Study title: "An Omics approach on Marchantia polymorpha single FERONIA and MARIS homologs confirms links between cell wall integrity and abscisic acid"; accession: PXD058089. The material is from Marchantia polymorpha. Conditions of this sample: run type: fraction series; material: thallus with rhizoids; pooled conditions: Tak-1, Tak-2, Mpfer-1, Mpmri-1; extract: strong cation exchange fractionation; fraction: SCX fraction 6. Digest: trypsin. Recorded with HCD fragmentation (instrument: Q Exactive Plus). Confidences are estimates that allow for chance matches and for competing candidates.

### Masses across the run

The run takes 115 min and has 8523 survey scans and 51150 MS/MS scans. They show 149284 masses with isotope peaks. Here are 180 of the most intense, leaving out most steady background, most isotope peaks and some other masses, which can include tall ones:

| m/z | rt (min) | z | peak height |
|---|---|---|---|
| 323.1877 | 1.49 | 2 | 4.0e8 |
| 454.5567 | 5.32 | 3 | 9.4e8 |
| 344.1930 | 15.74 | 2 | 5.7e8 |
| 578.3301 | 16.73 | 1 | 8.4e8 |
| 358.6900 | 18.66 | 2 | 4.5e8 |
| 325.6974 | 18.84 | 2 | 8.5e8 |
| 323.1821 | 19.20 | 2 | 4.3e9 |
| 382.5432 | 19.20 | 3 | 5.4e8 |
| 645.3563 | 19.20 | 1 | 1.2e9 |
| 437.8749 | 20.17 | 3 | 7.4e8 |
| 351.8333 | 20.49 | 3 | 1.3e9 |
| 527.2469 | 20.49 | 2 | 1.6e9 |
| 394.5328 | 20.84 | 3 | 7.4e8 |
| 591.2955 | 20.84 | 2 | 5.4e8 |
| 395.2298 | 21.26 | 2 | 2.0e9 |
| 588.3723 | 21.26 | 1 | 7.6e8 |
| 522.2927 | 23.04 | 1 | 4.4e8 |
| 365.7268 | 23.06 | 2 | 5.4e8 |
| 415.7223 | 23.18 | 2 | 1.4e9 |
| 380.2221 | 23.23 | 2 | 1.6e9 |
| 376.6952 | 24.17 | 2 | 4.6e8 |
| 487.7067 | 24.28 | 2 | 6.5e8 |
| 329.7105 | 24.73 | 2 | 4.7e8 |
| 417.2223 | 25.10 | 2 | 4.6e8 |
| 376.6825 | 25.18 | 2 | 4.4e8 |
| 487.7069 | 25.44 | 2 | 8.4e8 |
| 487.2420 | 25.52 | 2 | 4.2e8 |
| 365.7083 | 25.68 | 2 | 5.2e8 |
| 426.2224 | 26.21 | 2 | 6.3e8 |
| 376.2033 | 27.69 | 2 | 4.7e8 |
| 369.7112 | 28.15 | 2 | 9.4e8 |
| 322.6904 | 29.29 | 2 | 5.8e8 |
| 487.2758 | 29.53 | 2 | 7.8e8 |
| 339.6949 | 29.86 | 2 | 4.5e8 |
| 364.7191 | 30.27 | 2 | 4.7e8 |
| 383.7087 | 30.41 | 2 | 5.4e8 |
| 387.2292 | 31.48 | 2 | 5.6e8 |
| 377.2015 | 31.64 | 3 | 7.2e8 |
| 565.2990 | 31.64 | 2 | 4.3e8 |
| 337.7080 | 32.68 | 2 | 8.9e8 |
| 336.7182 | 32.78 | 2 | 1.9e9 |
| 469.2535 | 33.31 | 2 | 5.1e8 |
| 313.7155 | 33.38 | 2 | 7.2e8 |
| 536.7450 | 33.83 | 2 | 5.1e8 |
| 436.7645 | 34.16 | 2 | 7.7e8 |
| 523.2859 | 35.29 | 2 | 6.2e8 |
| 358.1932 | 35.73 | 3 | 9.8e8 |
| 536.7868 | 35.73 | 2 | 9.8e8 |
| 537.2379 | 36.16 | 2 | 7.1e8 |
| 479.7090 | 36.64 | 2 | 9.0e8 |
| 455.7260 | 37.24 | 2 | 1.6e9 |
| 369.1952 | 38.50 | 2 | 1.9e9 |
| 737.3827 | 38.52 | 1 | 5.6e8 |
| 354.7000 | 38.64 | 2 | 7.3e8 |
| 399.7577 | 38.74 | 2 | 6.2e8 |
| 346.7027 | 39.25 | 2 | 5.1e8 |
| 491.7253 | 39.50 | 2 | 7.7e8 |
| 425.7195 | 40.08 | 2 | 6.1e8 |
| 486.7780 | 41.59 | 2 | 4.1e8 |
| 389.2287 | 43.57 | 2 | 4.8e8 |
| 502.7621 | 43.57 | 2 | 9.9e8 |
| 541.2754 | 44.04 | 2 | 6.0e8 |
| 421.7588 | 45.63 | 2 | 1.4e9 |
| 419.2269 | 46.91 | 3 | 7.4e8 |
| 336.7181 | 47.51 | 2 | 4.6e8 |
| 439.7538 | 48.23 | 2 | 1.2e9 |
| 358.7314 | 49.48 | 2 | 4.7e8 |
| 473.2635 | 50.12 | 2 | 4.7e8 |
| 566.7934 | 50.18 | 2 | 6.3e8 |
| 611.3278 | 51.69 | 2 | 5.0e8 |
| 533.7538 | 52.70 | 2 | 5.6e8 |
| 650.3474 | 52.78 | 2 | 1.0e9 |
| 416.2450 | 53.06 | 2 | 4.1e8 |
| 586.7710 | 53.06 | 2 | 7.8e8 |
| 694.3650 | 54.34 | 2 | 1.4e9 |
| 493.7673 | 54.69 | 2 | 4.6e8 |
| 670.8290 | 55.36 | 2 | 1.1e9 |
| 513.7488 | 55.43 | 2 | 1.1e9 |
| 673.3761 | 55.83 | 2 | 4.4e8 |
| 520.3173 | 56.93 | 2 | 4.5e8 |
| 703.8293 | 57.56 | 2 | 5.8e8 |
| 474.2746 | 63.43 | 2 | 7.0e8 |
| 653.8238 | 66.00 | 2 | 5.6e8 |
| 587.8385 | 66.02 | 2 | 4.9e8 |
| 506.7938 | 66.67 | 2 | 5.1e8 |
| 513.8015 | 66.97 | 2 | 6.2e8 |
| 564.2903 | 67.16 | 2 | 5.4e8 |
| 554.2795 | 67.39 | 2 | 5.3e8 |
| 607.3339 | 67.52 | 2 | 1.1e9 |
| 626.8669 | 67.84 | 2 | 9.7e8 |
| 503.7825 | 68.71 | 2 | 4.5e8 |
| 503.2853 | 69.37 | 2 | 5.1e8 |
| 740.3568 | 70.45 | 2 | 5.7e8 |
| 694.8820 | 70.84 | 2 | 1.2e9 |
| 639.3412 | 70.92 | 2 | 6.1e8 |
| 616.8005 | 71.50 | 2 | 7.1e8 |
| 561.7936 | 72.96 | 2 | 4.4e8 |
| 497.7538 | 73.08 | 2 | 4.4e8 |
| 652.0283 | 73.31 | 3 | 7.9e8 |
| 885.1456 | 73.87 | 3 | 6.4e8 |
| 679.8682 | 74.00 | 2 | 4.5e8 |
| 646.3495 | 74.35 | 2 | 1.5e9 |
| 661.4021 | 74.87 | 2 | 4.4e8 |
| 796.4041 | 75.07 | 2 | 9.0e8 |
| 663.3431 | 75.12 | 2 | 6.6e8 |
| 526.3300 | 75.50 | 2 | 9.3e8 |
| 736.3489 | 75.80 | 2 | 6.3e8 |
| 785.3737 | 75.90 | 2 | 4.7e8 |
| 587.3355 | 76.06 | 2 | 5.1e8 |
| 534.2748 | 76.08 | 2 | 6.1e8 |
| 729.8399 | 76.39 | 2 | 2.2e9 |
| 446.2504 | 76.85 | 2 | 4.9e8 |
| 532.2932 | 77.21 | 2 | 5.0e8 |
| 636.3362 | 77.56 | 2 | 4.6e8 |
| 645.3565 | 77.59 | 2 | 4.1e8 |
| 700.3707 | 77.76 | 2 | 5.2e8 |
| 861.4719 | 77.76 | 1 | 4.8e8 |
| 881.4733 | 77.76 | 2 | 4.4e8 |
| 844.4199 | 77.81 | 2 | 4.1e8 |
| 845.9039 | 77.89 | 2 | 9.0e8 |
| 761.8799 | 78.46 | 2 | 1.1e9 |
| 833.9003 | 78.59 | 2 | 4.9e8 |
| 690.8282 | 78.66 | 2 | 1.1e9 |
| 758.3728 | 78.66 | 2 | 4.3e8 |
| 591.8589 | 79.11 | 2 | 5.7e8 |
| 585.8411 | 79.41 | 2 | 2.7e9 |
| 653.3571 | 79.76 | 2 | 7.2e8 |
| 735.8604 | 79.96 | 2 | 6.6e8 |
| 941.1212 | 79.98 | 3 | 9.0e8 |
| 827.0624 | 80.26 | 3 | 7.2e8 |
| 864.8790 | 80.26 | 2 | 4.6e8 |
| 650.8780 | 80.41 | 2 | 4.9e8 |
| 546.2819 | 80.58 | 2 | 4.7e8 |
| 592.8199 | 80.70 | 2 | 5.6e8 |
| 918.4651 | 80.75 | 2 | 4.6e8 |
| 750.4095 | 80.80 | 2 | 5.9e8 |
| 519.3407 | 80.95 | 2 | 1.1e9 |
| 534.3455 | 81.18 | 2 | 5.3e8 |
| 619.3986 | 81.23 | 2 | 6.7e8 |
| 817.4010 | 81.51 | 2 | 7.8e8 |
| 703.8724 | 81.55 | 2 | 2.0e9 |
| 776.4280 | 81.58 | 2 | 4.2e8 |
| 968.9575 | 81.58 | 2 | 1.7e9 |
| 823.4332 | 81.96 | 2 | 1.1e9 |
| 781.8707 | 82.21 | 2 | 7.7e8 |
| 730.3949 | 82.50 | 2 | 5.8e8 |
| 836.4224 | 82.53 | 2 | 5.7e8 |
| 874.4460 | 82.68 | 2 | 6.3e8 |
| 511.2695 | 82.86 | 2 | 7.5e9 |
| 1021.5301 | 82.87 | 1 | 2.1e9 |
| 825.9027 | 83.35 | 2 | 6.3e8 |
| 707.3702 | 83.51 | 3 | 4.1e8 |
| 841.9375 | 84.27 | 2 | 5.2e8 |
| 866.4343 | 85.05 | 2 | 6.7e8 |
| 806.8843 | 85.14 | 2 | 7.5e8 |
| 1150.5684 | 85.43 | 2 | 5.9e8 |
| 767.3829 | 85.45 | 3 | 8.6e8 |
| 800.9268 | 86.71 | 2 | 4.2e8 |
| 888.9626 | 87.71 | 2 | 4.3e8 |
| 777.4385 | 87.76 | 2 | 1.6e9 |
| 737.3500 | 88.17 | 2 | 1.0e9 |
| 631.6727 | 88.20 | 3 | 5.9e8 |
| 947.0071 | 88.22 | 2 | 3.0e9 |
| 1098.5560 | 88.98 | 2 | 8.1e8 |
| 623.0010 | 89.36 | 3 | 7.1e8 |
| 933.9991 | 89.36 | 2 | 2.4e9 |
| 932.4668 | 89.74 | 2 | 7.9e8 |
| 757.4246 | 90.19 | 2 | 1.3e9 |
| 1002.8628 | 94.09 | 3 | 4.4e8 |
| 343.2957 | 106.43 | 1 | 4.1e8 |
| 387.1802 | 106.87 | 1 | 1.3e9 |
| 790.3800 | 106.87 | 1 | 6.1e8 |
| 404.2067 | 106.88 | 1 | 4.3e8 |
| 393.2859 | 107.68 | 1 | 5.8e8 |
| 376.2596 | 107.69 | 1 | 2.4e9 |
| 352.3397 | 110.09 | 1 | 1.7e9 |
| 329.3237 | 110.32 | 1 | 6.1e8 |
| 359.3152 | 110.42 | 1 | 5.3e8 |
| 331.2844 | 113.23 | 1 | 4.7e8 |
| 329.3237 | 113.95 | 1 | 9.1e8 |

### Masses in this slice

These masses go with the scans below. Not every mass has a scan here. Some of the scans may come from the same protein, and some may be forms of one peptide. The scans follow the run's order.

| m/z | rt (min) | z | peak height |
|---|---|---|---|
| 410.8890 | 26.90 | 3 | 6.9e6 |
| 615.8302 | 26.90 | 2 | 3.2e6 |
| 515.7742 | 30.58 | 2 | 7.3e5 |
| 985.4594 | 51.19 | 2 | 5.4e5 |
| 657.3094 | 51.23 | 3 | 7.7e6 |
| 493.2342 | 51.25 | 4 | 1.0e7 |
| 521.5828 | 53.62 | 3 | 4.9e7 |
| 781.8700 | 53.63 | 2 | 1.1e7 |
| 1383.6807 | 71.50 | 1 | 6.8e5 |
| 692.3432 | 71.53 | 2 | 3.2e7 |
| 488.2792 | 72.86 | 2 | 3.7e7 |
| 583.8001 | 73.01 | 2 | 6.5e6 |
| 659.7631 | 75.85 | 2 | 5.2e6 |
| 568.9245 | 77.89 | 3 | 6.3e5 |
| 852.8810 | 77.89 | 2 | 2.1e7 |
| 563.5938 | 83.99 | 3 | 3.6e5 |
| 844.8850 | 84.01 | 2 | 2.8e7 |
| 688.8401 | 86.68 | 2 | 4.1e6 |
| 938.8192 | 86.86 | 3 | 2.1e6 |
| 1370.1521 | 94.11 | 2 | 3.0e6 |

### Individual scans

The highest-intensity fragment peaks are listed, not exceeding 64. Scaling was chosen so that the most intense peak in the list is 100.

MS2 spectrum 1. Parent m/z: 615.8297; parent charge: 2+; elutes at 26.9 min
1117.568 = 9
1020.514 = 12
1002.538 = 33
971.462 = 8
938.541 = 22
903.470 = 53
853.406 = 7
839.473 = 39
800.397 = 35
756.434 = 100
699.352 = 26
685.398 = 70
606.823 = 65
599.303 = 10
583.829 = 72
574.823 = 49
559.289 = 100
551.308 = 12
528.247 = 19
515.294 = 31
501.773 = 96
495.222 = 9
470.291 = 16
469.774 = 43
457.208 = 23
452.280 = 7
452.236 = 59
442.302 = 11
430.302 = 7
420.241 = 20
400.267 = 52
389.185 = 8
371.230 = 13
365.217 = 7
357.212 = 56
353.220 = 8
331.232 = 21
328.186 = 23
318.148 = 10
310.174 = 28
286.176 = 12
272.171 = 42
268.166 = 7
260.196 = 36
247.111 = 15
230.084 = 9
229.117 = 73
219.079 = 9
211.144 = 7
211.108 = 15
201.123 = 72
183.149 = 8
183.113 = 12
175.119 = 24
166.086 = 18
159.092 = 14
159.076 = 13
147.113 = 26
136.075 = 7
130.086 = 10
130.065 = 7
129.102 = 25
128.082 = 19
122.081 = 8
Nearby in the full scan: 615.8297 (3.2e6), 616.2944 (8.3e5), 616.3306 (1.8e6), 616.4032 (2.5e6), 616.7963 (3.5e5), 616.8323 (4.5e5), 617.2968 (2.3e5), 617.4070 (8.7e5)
Marked peaks: 175.12 -> y1; 272.17 -> y2; 400.27 -> y3; 515.29 -> y4; 685.40 -> y6; 756.43 -> y7; 903.47 -> y8; 452.24 -> y8++; 1002.54 -> y9; 501.77 -> y9++; 551.31 -> y10++; 229.12 -> b2; 328.19 -> b3; 839.47 -> y8-CH4SO; 420.24 -> y8-CH4SO++; 938.54 -> y9-CH4SO; 469.77 -> y9-CH4SO++; 211.11 -> b2-H2O; 310.17 -> b3-H2O; 457.21 -> b4-H2O; 528.25 -> b5-H2O; 201.12 -> a2; 583.83 -> prec-CH4SO++; 606.82 -> prec-H2O++; 219.08 -> internal-M(ox)A; 247.11 -> internal-VM(ox); 318.15 -> internal-VM(ox)A; 389.19 -> internal-VM(ox)AA
Sequence: EVVM(ox)AAVDKPR
Match confidence: high, 99%

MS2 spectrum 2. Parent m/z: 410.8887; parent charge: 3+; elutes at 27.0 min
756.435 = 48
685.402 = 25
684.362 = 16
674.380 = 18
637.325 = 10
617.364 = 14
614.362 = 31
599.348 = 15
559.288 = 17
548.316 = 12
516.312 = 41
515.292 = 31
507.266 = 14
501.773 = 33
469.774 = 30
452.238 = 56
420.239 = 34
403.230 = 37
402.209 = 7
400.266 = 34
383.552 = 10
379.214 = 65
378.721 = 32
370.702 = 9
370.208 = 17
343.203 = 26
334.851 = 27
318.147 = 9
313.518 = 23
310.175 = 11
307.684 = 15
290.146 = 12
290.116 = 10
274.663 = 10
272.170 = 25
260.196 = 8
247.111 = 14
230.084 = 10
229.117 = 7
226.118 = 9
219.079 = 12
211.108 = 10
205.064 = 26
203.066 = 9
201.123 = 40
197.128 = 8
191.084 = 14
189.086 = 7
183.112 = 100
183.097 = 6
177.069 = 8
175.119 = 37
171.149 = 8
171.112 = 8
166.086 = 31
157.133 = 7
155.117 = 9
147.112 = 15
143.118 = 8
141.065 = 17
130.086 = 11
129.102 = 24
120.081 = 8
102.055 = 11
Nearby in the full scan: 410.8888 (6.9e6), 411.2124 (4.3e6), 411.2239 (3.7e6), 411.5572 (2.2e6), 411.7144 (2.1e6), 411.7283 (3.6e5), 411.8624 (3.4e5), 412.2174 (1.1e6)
The same neutral mass as scan 1, in a different charge state and at about the same time. Recurring here: scan 1's y1, y2, y3, y4, y6, y7, y8++ and y9++.
Marked peaks: 175.12 -> y1; 272.17 -> y2; 400.27 -> y3; 515.29 -> y4; 614.36 -> y5; 307.68 -> y5++; 685.40 -> y6; 343.20 -> y6++; 756.44 -> y7; 378.72 -> y7++; 452.24 -> y8++; 501.77 -> y9++; 334.85 -> y9+++; 229.12 -> b2; 370.21 -> y7-NH3++; 420.24 -> y8-CH4SO++; 469.77 -> y9-CH4SO++; 211.11 -> b2-H2O; 310.18 -> b3-H2O; 102.06 -> a1; 201.12 -> a2; 290.12 -> internal-M(ox)AA; 318.15 -> internal-VM(ox)A
Sequence: EVVM(ox)AAVDKPR
Match confidence: high, 99%

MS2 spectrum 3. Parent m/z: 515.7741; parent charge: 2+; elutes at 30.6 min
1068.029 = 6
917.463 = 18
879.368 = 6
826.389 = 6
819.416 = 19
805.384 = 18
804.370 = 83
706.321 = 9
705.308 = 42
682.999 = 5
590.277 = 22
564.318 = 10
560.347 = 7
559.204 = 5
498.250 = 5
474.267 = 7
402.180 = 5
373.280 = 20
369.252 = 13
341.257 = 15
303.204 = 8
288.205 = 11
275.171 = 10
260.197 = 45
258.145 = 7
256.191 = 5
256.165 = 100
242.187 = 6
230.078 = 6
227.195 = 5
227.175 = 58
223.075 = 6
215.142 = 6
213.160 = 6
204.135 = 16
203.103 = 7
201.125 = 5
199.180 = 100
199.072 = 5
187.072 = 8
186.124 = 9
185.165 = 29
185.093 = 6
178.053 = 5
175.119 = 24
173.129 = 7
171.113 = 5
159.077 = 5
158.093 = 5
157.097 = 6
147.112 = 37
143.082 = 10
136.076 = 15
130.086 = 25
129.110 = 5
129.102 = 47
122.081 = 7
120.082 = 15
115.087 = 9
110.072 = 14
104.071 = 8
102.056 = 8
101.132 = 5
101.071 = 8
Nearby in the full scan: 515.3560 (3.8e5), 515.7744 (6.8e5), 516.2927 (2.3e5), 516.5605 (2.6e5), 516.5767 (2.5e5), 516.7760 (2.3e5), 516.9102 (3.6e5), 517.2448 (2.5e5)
Marked peaks: 147.11 -> y1; 275.17 -> y2; 590.28 -> y5; 705.31 -> y6; 804.37 -> y7; 917.46 -> y8; 227.18 -> b2; 129.10 -> y1-H2O; 130.09 -> y1-NH3; 258.15 -> y2-NH3; 199.18 -> a2; 101.07 -> Q immonium; 102.06 -> E immonium
Sequence: ILVDGEEQK
Match confidence: high, 99%

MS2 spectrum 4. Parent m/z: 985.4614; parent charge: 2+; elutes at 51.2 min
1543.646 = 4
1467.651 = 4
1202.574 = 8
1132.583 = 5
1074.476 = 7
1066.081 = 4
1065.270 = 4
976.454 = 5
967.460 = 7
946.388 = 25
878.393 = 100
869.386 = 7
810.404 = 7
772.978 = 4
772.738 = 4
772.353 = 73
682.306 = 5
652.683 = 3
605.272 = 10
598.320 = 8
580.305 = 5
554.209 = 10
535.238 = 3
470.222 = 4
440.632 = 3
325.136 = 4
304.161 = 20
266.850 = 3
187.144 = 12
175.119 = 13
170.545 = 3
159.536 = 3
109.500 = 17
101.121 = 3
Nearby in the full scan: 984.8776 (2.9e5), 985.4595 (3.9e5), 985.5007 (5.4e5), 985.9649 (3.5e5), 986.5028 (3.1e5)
Marked peaks: 175.12 -> y1; 304.16 -> y2; 605.27 -> y4; 946.39 -> y7; 1074.48 -> y8; 1202.57 -> y9; 772.35 -> y12++; 878.39 -> y14++; 869.39 -> y14-H2O++; 187.14 -> a2; 976.45 -> prec-H2O++; 470.22 -> internal-PEDK; 554.21 -> internal-PDPED; 598.32 -> internal-PEDKK; 682.31 -> internal-PDPEDK
Sequence: TIPDPEDKKPEDWDER
Match confidence: high, 99%

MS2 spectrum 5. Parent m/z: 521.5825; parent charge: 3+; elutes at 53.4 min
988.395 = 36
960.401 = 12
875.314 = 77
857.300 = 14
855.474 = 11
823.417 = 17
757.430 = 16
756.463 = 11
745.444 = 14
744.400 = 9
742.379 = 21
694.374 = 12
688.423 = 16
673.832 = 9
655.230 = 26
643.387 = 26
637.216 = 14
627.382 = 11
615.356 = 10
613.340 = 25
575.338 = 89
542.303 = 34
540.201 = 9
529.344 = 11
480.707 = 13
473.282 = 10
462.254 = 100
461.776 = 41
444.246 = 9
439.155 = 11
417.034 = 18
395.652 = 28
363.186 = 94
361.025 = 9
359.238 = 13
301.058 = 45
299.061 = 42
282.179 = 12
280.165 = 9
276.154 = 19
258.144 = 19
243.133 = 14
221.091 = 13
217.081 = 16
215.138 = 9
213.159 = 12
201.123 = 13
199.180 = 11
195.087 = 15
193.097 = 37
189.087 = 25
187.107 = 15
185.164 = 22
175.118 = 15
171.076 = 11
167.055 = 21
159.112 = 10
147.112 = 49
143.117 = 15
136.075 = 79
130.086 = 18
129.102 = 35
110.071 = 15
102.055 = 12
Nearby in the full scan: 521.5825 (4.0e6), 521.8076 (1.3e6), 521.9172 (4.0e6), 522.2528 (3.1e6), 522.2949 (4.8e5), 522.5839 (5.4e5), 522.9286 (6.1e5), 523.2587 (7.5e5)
Marked peaks: 147.11 -> y1; 276.15 -> y2; 363.19 -> y3; 462.25 -> y4; 575.34 -> y5; 688.42 -> y6; 745.44 -> y7; 673.83 -> y12++; 217.08 -> b2; 540.20 -> b5; 655.23 -> b6; 875.31 -> b8; 988.40 -> b9; 129.10 -> y1-H2O; 130.09 -> y1-NH3; 258.14 -> y2-H2O; 444.25 -> y4-H2O; 637.22 -> b6-H2O; 857.30 -> b8-H2O; 189.09 -> a2; 960.40 -> a9; 159.11 -> internal-VS-CO; 185.16 -> internal-LV-CO; 187.11 -> internal-VS; 193.10 -> internal-YG-CO; 195.09 -> internal-GH; 213.16 -> internal-LV; 221.09 -> internal-YG; 439.16 -> internal-GHED; 102.06 -> E immonium; 110.07 -> H immonium; 136.08 -> Y immonium
Sequence: SEGHEDYGLLVSEK
Match confidence: high, 99%

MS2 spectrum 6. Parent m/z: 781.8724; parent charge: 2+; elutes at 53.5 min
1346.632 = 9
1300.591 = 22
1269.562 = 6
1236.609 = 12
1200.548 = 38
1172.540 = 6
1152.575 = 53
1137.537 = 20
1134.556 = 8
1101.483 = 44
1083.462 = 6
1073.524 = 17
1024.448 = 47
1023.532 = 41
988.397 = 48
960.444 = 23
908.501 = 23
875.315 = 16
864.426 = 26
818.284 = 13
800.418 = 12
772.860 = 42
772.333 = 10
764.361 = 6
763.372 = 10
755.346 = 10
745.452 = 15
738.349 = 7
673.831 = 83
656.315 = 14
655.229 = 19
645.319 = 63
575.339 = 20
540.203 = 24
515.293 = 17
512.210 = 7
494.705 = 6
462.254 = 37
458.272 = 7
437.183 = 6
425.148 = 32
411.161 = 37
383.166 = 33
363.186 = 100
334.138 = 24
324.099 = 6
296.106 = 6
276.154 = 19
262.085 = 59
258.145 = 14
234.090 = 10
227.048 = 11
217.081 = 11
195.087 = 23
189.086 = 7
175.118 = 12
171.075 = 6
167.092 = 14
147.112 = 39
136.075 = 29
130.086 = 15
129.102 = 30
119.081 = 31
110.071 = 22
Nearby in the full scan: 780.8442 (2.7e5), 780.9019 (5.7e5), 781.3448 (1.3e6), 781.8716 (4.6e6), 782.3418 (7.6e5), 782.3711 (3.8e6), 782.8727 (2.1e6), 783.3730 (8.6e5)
Same neutral mass as scan 5, in a different charge state and at about the same time. Recurring here: scan 5's b8, b9, y1, y2, y3, y4, y5 and y12++.
Marked peaks: 147.11 -> y1; 276.15 -> y2; 363.19 -> y3; 462.25 -> y4; 575.34 -> y5; 908.50 -> y8; 1023.53 -> y9; 1152.58 -> y10; 645.32 -> y11++; 673.83 -> y12++; 738.35 -> y13++; 217.08 -> b2; 411.16 -> b4; 540.20 -> b5; 655.23 -> b6; 818.28 -> b7; 875.32 -> b8; 988.40 -> b9; 494.71 -> b9++; 1101.48 -> b10; 1200.55 -> b11; 129.10 -> y1-H2O; 130.09 -> y1-NH3; 258.15 -> y2-H2O; 1134.56 -> y10-H2O; 1083.46 -> b10-H2O; 1269.56 -> b12-H2O; 189.09 -> a2; 383.17 -> a4; 512.21 -> a5; 772.86 -> prec-H2O++; 167.09 -> internal-GH-CO; 195.09 -> internal-GH; 110.07 -> H immonium; 136.08 -> Y immonium
Sequence: SEGHEDYGLLVSEK
Match confidence: high, 99%
Likely also present: TC(cam)YLC(cam)TTM(ox)GPSVR (2+), giving 175.12 -> y1; 262.09 -> b2; 425.15 -> b3; 458.27 -> y4; 515.29 -> y5; 763.37 -> y7; 864.43 -> y8; 1024.45 -> y9; 1137.54 -> y10; 1300.59 -> y11

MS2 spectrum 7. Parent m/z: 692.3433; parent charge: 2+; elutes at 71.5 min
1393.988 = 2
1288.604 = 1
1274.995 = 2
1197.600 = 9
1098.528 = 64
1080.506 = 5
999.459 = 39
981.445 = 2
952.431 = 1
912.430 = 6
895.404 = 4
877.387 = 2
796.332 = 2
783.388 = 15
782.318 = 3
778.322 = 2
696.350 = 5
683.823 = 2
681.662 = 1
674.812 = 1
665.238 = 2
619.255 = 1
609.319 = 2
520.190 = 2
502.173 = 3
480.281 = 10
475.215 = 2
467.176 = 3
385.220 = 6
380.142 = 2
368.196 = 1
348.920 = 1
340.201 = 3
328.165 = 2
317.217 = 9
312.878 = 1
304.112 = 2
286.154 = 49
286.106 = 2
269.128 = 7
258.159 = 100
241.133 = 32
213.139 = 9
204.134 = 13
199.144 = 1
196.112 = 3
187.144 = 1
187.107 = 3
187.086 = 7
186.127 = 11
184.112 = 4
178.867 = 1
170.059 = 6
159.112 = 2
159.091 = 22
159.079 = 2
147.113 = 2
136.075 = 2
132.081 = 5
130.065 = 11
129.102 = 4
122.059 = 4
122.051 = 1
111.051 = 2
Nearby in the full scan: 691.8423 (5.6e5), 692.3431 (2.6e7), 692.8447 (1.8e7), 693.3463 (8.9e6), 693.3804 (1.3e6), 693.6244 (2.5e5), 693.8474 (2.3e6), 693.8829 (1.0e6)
Marked peaks: 147.11 -> y1; 204.13 -> y2; 317.22 -> y3; 480.28 -> y4; 609.32 -> y5; 696.35 -> y6; 783.39 -> y7; 912.43 -> y8; 999.46 -> y9; 1098.53 -> y10; 1197.60 -> y11; 286.15 -> b2; 385.22 -> b3; 129.10 -> y1-H2O; 187.11 -> y2-NH3; 895.40 -> y8-NH3; 981.45 -> y9-H2O; 1080.51 -> y10-H2O; 258.16 -> a2; 683.82 -> prec-NH3++; 199.14 -> internal-VV; 304.11 -> internal-SES; 380.14 -> internal-SEY; 467.18 -> internal-SSEY; 136.08 -> Y immonium; 159.09 -> W immonium
Sequence: WVVSESSEYLGK
Match confidence: high, 99%

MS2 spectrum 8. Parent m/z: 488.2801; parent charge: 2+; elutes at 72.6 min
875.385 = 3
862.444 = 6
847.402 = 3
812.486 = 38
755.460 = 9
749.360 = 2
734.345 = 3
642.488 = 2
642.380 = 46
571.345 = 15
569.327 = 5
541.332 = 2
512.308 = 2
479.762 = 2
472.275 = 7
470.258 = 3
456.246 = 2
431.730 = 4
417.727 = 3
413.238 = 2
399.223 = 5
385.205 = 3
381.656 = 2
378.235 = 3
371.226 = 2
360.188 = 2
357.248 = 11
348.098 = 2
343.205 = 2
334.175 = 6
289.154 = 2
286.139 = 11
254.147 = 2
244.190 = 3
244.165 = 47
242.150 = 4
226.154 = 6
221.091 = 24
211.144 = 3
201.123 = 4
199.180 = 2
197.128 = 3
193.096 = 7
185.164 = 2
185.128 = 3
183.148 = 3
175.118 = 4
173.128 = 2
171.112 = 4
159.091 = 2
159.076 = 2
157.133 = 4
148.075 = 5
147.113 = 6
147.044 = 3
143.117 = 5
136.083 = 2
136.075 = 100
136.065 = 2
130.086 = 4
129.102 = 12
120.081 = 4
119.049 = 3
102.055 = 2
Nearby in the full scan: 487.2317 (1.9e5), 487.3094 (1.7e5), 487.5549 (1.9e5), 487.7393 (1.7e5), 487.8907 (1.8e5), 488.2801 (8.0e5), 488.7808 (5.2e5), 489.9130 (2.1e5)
Marked peaks: 147.11 -> y1; 244.17 -> y2; 357.25 -> y3; 472.28 -> y4; 571.35 -> y5; 642.38 -> y6; 755.46 -> y7; 378.24 -> y7++; 812.49 -> y8; 221.09 -> b2; 334.18 -> b3; 129.10 -> y1-H2O; 130.09 -> y1-NH3; 226.15 -> y2-H2O; 193.10 -> a2; 479.76 -> prec-NH3++; 143.12 -> internal-GI-CO; 157.13 -> internal-IA-CO; 171.11 -> internal-GI; 183.15 -> internal-LP-CO; 185.13 -> internal-IA; 211.14 -> internal-LP; 242.15 -> internal-GIA; 286.14 -> internal-AVD; 399.22 -> internal-IAVD; 136.08 -> Y immonium
Sequence: YGIAVDLPK
Match confidence: high, 99%

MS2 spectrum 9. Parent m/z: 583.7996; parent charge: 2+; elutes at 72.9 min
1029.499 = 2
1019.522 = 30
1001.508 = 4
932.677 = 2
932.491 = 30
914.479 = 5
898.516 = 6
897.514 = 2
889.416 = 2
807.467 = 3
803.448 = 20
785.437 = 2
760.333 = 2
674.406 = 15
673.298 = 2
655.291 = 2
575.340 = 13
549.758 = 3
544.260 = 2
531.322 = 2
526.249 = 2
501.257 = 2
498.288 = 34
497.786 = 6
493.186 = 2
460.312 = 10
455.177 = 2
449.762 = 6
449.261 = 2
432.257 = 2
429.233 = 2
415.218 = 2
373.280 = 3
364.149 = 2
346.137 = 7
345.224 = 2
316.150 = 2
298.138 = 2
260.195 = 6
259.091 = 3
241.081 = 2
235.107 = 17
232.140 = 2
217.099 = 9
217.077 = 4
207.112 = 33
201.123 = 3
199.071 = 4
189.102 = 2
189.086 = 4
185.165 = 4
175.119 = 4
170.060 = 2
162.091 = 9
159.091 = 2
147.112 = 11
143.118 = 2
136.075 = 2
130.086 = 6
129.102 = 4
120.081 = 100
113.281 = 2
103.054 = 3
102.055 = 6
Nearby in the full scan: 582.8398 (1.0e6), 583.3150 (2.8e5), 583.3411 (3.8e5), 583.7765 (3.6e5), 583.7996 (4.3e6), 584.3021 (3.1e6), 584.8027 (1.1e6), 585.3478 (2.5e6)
Marked peaks: 147.11 -> y1; 260.20 -> y2; 373.28 -> y3; 460.31 -> y4; 575.34 -> y5; 674.41 -> y6; 803.45 -> y7; 932.49 -> y8; 1019.52 -> y9; 235.11 -> b2; 364.15 -> b3; 129.10 -> y1-H2O; 130.09 -> y1-NH3; 785.44 -> y7-H2O; 914.48 -> y8-H2O; 1001.51 -> y9-H2O; 501.26 -> y9-H2O++; 217.10 -> b2-H2O; 346.14 -> b3-H2O; 207.11 -> a2; 201.12 -> internal-SL; 241.08 -> internal-EE-H2O; 259.09 -> internal-EE; 298.14 -> internal-DSL-H2O; 316.15 -> internal-DSL; 415.22 -> internal-VDSL; 429.23 -> internal-DSLI; 102.06 -> E immonium; 120.08 -> F immonium
Sequence: FSEEVDSLIK
Match confidence: high, 99%

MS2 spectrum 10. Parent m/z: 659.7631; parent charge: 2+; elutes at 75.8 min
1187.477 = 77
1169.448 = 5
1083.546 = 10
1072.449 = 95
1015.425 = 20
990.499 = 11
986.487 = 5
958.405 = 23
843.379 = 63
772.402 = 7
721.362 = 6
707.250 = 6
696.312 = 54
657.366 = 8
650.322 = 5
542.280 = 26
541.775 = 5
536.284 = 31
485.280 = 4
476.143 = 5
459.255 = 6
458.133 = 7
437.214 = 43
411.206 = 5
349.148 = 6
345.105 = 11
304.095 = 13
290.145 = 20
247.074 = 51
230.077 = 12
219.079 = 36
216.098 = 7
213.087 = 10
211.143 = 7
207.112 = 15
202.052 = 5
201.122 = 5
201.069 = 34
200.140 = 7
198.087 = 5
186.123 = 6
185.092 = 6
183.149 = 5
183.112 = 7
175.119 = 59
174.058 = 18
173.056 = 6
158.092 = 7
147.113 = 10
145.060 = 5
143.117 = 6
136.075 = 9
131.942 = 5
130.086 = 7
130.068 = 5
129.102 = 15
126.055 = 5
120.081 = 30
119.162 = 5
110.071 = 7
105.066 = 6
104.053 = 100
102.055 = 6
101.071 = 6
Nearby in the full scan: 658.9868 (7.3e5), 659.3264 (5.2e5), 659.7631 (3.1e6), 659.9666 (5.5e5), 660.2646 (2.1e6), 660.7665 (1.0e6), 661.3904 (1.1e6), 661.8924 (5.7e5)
Marked peaks: 175.12 -> y1; 290.15 -> y2; 437.21 -> y3; 536.28 -> y4; 696.31 -> y5; 843.38 -> y6; 958.41 -> y7; 1015.43 -> y8; 1072.45 -> y9; 1187.48 -> y10; 247.07 -> b2; 304.10 -> b3; 476.14 -> b5; 158.09 -> y1-NH3; 458.13 -> b5-H2O; 219.08 -> a2; 145.06 -> internal-DG-CO; 173.06 -> internal-DG; 230.08 -> internal-DGG; 345.11 -> internal-DGGD; 104.05 -> M immonium; 120.08 -> F immonium
Sequence: MDGGDFC(cam)VFDR
Match confidence: high, 99%

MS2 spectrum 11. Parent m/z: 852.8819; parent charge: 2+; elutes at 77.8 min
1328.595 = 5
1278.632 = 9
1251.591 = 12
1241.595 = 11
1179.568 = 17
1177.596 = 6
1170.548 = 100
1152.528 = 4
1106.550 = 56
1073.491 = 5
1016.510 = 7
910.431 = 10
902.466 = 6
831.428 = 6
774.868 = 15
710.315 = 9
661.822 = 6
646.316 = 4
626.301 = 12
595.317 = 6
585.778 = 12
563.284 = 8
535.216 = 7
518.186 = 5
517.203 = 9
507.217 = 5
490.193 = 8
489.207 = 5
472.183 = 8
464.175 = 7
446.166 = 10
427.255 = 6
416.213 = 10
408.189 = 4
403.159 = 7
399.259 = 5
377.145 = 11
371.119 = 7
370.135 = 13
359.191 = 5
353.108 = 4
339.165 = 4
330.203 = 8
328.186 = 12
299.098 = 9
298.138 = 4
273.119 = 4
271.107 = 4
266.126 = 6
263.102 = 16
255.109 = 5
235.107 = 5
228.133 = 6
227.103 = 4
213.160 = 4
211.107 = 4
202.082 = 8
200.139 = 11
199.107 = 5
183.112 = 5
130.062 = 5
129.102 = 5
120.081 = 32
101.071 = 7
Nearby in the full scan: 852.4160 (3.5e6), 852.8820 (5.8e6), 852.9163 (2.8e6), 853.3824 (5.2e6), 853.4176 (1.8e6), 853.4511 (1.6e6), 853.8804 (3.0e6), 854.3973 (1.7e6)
Marked peaks: 359.19 -> y3; 416.21 -> y4; 563.28 -> y5; 710.32 -> y6; 910.43 -> y8; 1073.49 -> y9; 1170.55 -> y10; 585.78 -> y10++; 1241.60 -> y11; 263.10 -> b2; 377.15 -> b3; 464.18 -> b4; 535.22 -> b5; 129.10 -> y1-H2O; 646.32 -> y6-CH4SO; 1106.55 -> y10-CH4SO; 1152.53 -> y10-H2O; 446.17 -> b4-H2O; 517.20 -> b5-H2O; 518.19 -> b5-NH3; 235.11 -> a2; 507.22 -> a5; 202.08 -> internal-NS; 255.11 -> internal-NSA-H2O; 273.12 -> internal-NSA; 120.08 -> F immonium
Sequence: FDNSAPYSIM(ox)FGPDK
Match confidence: high, 99%
Likely also present: VLDVVYNASNNELVR (2+), giving 213.16 -> b2; 328.19 -> b3; 427.26 -> b4; 831.43 -> y7; 902.47 -> y8; 1016.51 -> y9; 1179.57 -> y10

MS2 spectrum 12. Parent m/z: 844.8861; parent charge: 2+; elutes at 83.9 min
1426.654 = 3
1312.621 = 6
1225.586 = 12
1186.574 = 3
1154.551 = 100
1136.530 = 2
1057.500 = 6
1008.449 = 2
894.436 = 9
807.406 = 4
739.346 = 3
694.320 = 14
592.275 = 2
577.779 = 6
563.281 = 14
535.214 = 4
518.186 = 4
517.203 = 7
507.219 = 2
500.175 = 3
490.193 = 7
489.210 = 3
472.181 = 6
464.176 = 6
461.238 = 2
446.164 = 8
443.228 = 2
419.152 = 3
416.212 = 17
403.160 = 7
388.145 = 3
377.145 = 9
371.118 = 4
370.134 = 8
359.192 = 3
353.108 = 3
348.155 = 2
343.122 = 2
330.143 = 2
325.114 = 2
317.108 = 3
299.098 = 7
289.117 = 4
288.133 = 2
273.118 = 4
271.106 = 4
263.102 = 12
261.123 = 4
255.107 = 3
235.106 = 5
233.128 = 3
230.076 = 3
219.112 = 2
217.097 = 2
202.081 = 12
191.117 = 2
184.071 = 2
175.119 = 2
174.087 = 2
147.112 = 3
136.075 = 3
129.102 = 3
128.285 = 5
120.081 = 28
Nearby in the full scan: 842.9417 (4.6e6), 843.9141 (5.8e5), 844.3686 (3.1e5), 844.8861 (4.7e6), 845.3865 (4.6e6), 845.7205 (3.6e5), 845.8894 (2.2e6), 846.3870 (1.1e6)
Compared with scan 11, the neutral mass is about 15.99 Da lighter. Shared peaks include that scan's b2, b3, b4, b5, y3, y4 and y5. Moved by the same mass, divided by the ion's charge: scan 11's y6 to 694.32, y8 to 894.44, y9 to 1057.50, y10 to 1154.55, y10++ to 577.78.
Marked peaks: 147.11 -> y1; 359.19 -> y3; 416.21 -> y4; 563.28 -> y5; 694.32 -> y6; 807.41 -> y7; 894.44 -> y8; 1057.50 -> y9; 1154.55 -> y10; 577.78 -> y10++; 1225.59 -> y11; 1312.62 -> y12; 1426.65 -> y13; 263.10 -> b2; 377.15 -> b3; 464.18 -> b4; 535.21 -> b5; 129.10 -> y1-H2O; 446.16 -> b4-H2O; 517.20 -> b5-H2O; 518.19 -> b5-NH3; 235.11 -> a2; 507.22 -> a5; 174.09 -> internal-NS-CO; 184.07 -> internal-NS-H2O; 202.08 -> internal-NS; 230.08 -> internal-DN; 233.13 -> internal-PY-CO; 255.11 -> internal-NSA-H2O; 261.12 -> internal-PY; 273.12 -> internal-NSA; 299.10 -> internal-DNS-H2O; 317.11 -> internal-DNS; 330.14 -> internal-PYS-H2O; 348.16 -> internal-PYS; 388.15 -> internal-DNSA; 461.24 -> internal-PYSI; 592.28 -> internal-PYSIM; 739.35 -> internal-PYSIMF; 120.08 -> F immonium; 136.08 -> Y immonium
Sequence: FDNSAPYSIMFGPDK
Match confidence: high, 99%

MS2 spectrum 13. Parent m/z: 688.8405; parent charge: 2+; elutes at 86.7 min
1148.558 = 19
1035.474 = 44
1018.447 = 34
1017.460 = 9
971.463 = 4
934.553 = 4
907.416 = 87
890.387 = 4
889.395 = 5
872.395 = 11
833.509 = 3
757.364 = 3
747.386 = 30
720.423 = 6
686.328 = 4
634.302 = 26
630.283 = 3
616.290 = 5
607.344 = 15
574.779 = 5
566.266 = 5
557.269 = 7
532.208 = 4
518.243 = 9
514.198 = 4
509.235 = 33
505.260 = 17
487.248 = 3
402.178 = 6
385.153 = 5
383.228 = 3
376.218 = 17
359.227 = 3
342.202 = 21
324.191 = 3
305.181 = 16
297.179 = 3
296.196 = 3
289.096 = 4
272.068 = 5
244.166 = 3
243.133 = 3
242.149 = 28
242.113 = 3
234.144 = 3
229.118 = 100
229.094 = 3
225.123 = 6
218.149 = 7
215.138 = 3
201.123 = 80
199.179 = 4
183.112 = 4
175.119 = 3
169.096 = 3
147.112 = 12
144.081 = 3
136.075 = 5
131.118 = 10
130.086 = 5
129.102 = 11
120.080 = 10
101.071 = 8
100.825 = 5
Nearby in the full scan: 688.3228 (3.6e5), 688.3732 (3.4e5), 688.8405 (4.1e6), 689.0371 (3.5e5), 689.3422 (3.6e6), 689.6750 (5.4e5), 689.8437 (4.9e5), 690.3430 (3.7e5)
Marked peaks: 147.11 -> y1; 218.15 -> y2; 305.18 -> y3; 376.22 -> y4; 505.26 -> y5; 634.30 -> y6; 747.39 -> y7; 907.42 -> y8; 1035.47 -> y9; 518.24 -> y9++; 1148.56 -> y10; 574.78 -> y10++; 229.12 -> b2; 342.20 -> b3; 630.28 -> b5; 129.10 -> y1-H2O; 130.09 -> y1-NH3; 487.25 -> y5-H2O; 616.29 -> y6-H2O; 890.39 -> y8-NH3; 1017.46 -> y9-H2O; 1018.45 -> y9-NH3; 509.24 -> y9-H2O++; 566.27 -> y10-NH3++; 324.19 -> b3-H2O; 201.12 -> a2; 215.14 -> internal-LE-CO; 225.12 -> internal-LE-H2O; 242.15 -> internal-LQ; 243.13 -> internal-LE; 289.10 -> internal-QC(cam); 402.18 -> internal-LQC(cam); 532.21 -> internal-C(cam)LEE; 101.07 -> Q immonium
Sequence: DLLQC(cam)LEEASAK
Match confidence: high, 99%

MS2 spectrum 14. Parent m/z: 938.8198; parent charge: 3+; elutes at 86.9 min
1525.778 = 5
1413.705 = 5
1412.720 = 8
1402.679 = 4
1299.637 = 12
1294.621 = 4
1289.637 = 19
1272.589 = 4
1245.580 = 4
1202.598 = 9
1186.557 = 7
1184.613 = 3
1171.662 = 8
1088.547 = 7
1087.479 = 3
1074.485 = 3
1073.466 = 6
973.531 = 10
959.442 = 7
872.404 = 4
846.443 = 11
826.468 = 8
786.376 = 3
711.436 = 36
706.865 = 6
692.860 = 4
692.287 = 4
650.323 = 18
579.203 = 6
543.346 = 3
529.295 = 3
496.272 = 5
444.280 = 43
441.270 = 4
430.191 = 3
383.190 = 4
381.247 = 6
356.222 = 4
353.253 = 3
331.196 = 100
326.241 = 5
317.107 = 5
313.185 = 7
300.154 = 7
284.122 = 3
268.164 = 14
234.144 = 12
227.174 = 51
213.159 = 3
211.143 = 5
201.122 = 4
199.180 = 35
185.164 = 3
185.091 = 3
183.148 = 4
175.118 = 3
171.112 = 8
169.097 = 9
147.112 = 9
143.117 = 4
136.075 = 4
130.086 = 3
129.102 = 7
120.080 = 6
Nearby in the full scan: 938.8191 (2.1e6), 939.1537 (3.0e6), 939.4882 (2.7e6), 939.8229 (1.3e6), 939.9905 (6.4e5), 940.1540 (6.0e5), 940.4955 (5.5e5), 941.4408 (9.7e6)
Marked peaks: 147.11 -> y1; 234.14 -> y2; 331.20 -> y3; 444.28 -> y4; 543.35 -> y5; 711.44 -> y7; 356.22 -> y7++; 826.47 -> y8; 973.53 -> y9; 1088.55 -> y10; 1202.60 -> y11; 1289.64 -> y12; 1294.62 -> y24++; 227.17 -> b2; 326.24 -> b3; 441.27 -> b4; 1184.61 -> b11; 1299.64 -> b12; 650.32 -> b12++; 1412.72 -> b13; 706.87 -> b13++; 129.10 -> y1-H2O; 130.09 -> y1-NH3; 313.19 -> y3-H2O; 692.86 -> y13-H2O++; 199.18 -> a2; 143.12 -> internal-AV-CO; 169.10 -> internal-PA; 171.11 -> internal-AV; 183.15 -> internal-IP-CO; 185.09 -> internal-PS; 185.16 -> internal-LV-CO; 201.12 -> internal-LS; 211.14 -> internal-IP; 213.16 -> internal-LV; 268.16 -> internal-PAV; 284.12 -> internal-DPA; 300.15 -> internal-ADL; 317.11 -> internal-SND; 381.25 -> internal-PAVI; 383.19 -> internal-DPAV; 430.19 -> internal-LSND; 120.08 -> F immonium
Sequence: ILVDGEEQKTADLLSNDFDPAVIPSK
Match confidence: high, 99%

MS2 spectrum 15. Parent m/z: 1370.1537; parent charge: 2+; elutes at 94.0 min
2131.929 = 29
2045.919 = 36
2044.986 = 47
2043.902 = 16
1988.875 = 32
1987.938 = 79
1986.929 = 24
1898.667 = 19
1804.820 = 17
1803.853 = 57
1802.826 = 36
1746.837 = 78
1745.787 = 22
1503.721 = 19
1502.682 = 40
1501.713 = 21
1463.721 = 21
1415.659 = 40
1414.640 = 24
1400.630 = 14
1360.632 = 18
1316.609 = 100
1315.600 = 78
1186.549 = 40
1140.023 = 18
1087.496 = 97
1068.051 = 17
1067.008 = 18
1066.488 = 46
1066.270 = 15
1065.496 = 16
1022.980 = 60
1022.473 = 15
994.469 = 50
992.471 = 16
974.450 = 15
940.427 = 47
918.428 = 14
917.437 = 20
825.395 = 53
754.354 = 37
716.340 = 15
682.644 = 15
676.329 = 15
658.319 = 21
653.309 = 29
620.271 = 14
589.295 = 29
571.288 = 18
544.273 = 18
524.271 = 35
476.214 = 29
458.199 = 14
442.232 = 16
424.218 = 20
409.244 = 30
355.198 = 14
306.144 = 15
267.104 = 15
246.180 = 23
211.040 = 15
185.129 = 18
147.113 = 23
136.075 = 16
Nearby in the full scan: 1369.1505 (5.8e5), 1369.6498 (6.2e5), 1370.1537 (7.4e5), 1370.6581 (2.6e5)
Marked peaks: nothing assigned
Sequence: not identified

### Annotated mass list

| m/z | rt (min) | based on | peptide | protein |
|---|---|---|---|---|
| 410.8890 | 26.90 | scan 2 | EVVM(ox)AAVDKPR | Inositol-1-monophosphatase (A0AAF6B3L8) |
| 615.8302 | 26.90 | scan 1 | EVVM(ox)AAVDKPR | Inositol-1-monophosphatase (A0AAF6B3L8) |
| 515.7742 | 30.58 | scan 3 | ILVDGEEQK | Calnexin homolog (A0AAF6B6Z2) |
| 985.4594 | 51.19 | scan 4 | TIPDPEDKKPEDWDER | Calnexin homolog (A0AAF6B6Z2) |
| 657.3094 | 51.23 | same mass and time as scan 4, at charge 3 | TIPDPEDKKPEDWDER | Calnexin homolog (A0AAF6B6Z2) |
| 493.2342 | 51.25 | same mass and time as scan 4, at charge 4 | TIPDPEDKKPEDWDER | Calnexin homolog (A0AAF6B6Z2) |
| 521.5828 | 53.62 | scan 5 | SEGHEDYGLLVSEK | Calnexin homolog (A0AAF6B6Z2) |
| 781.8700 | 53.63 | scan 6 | SEGHEDYGLLVSEK | Calnexin homolog (A0AAF6B6Z2) |
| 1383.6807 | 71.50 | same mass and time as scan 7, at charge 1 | WVVSESSEYLGK | Calnexin homolog (A0AAF6B6Z2) |
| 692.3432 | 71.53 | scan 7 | WVVSESSEYLGK | Calnexin homolog (A0AAF6B6Z2) |
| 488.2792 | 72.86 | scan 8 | YGIAVDLPK | Calnexin homolog (A0AAF6B6Z2) |
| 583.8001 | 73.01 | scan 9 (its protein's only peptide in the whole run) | FSEEVDSLIK | Maf-like protein (A0AAF6BR17) (rests on one peptide) |
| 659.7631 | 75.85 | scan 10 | MDGGDFC(cam)VFDR | Inositol-1-monophosphatase (A0AAF6B3L8) |
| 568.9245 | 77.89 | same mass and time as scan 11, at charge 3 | FDNSAPYSIM(ox)FGPDK | Calnexin homolog (A0AAF6B6Z2) |
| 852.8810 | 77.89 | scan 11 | FDNSAPYSIM(ox)FGPDK | Calnexin homolog (A0AAF6B6Z2) |
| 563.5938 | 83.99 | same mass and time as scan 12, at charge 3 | FDNSAPYSIMFGPDK | Calnexin homolog (A0AAF6B6Z2) |
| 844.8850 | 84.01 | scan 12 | FDNSAPYSIMFGPDK | Calnexin homolog (A0AAF6B6Z2) |
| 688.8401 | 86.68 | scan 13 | DLLQC(cam)LEEASAK | Inositol-1-monophosphatase (A0AAF6B3L8) |
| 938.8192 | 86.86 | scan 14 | ILVDGEEQKTADLLSNDFDPAVIPSK | Calnexin homolog (A0AAF6B6Z2) |
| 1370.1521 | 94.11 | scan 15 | unassigned | - |

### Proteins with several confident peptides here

- Scans 1, 2, 10 and 13: 3 peptides of Inositol-1-monophosphatase (Mp_3g22450, A0AAF6B3L8). These scans cover residues 90-101, 104-114 and 321-331 of its 375 residues.
- Scans 3, 4, 5, 6, 7, 8, 11, 12 and 14: 7 peptides of Calnexin homolog (Mp_4g06370, A0AAF6B6Z2). These scans cover residues 40-51, 57-70, 74-82, 125-139 and 192-233 of its 539 residues.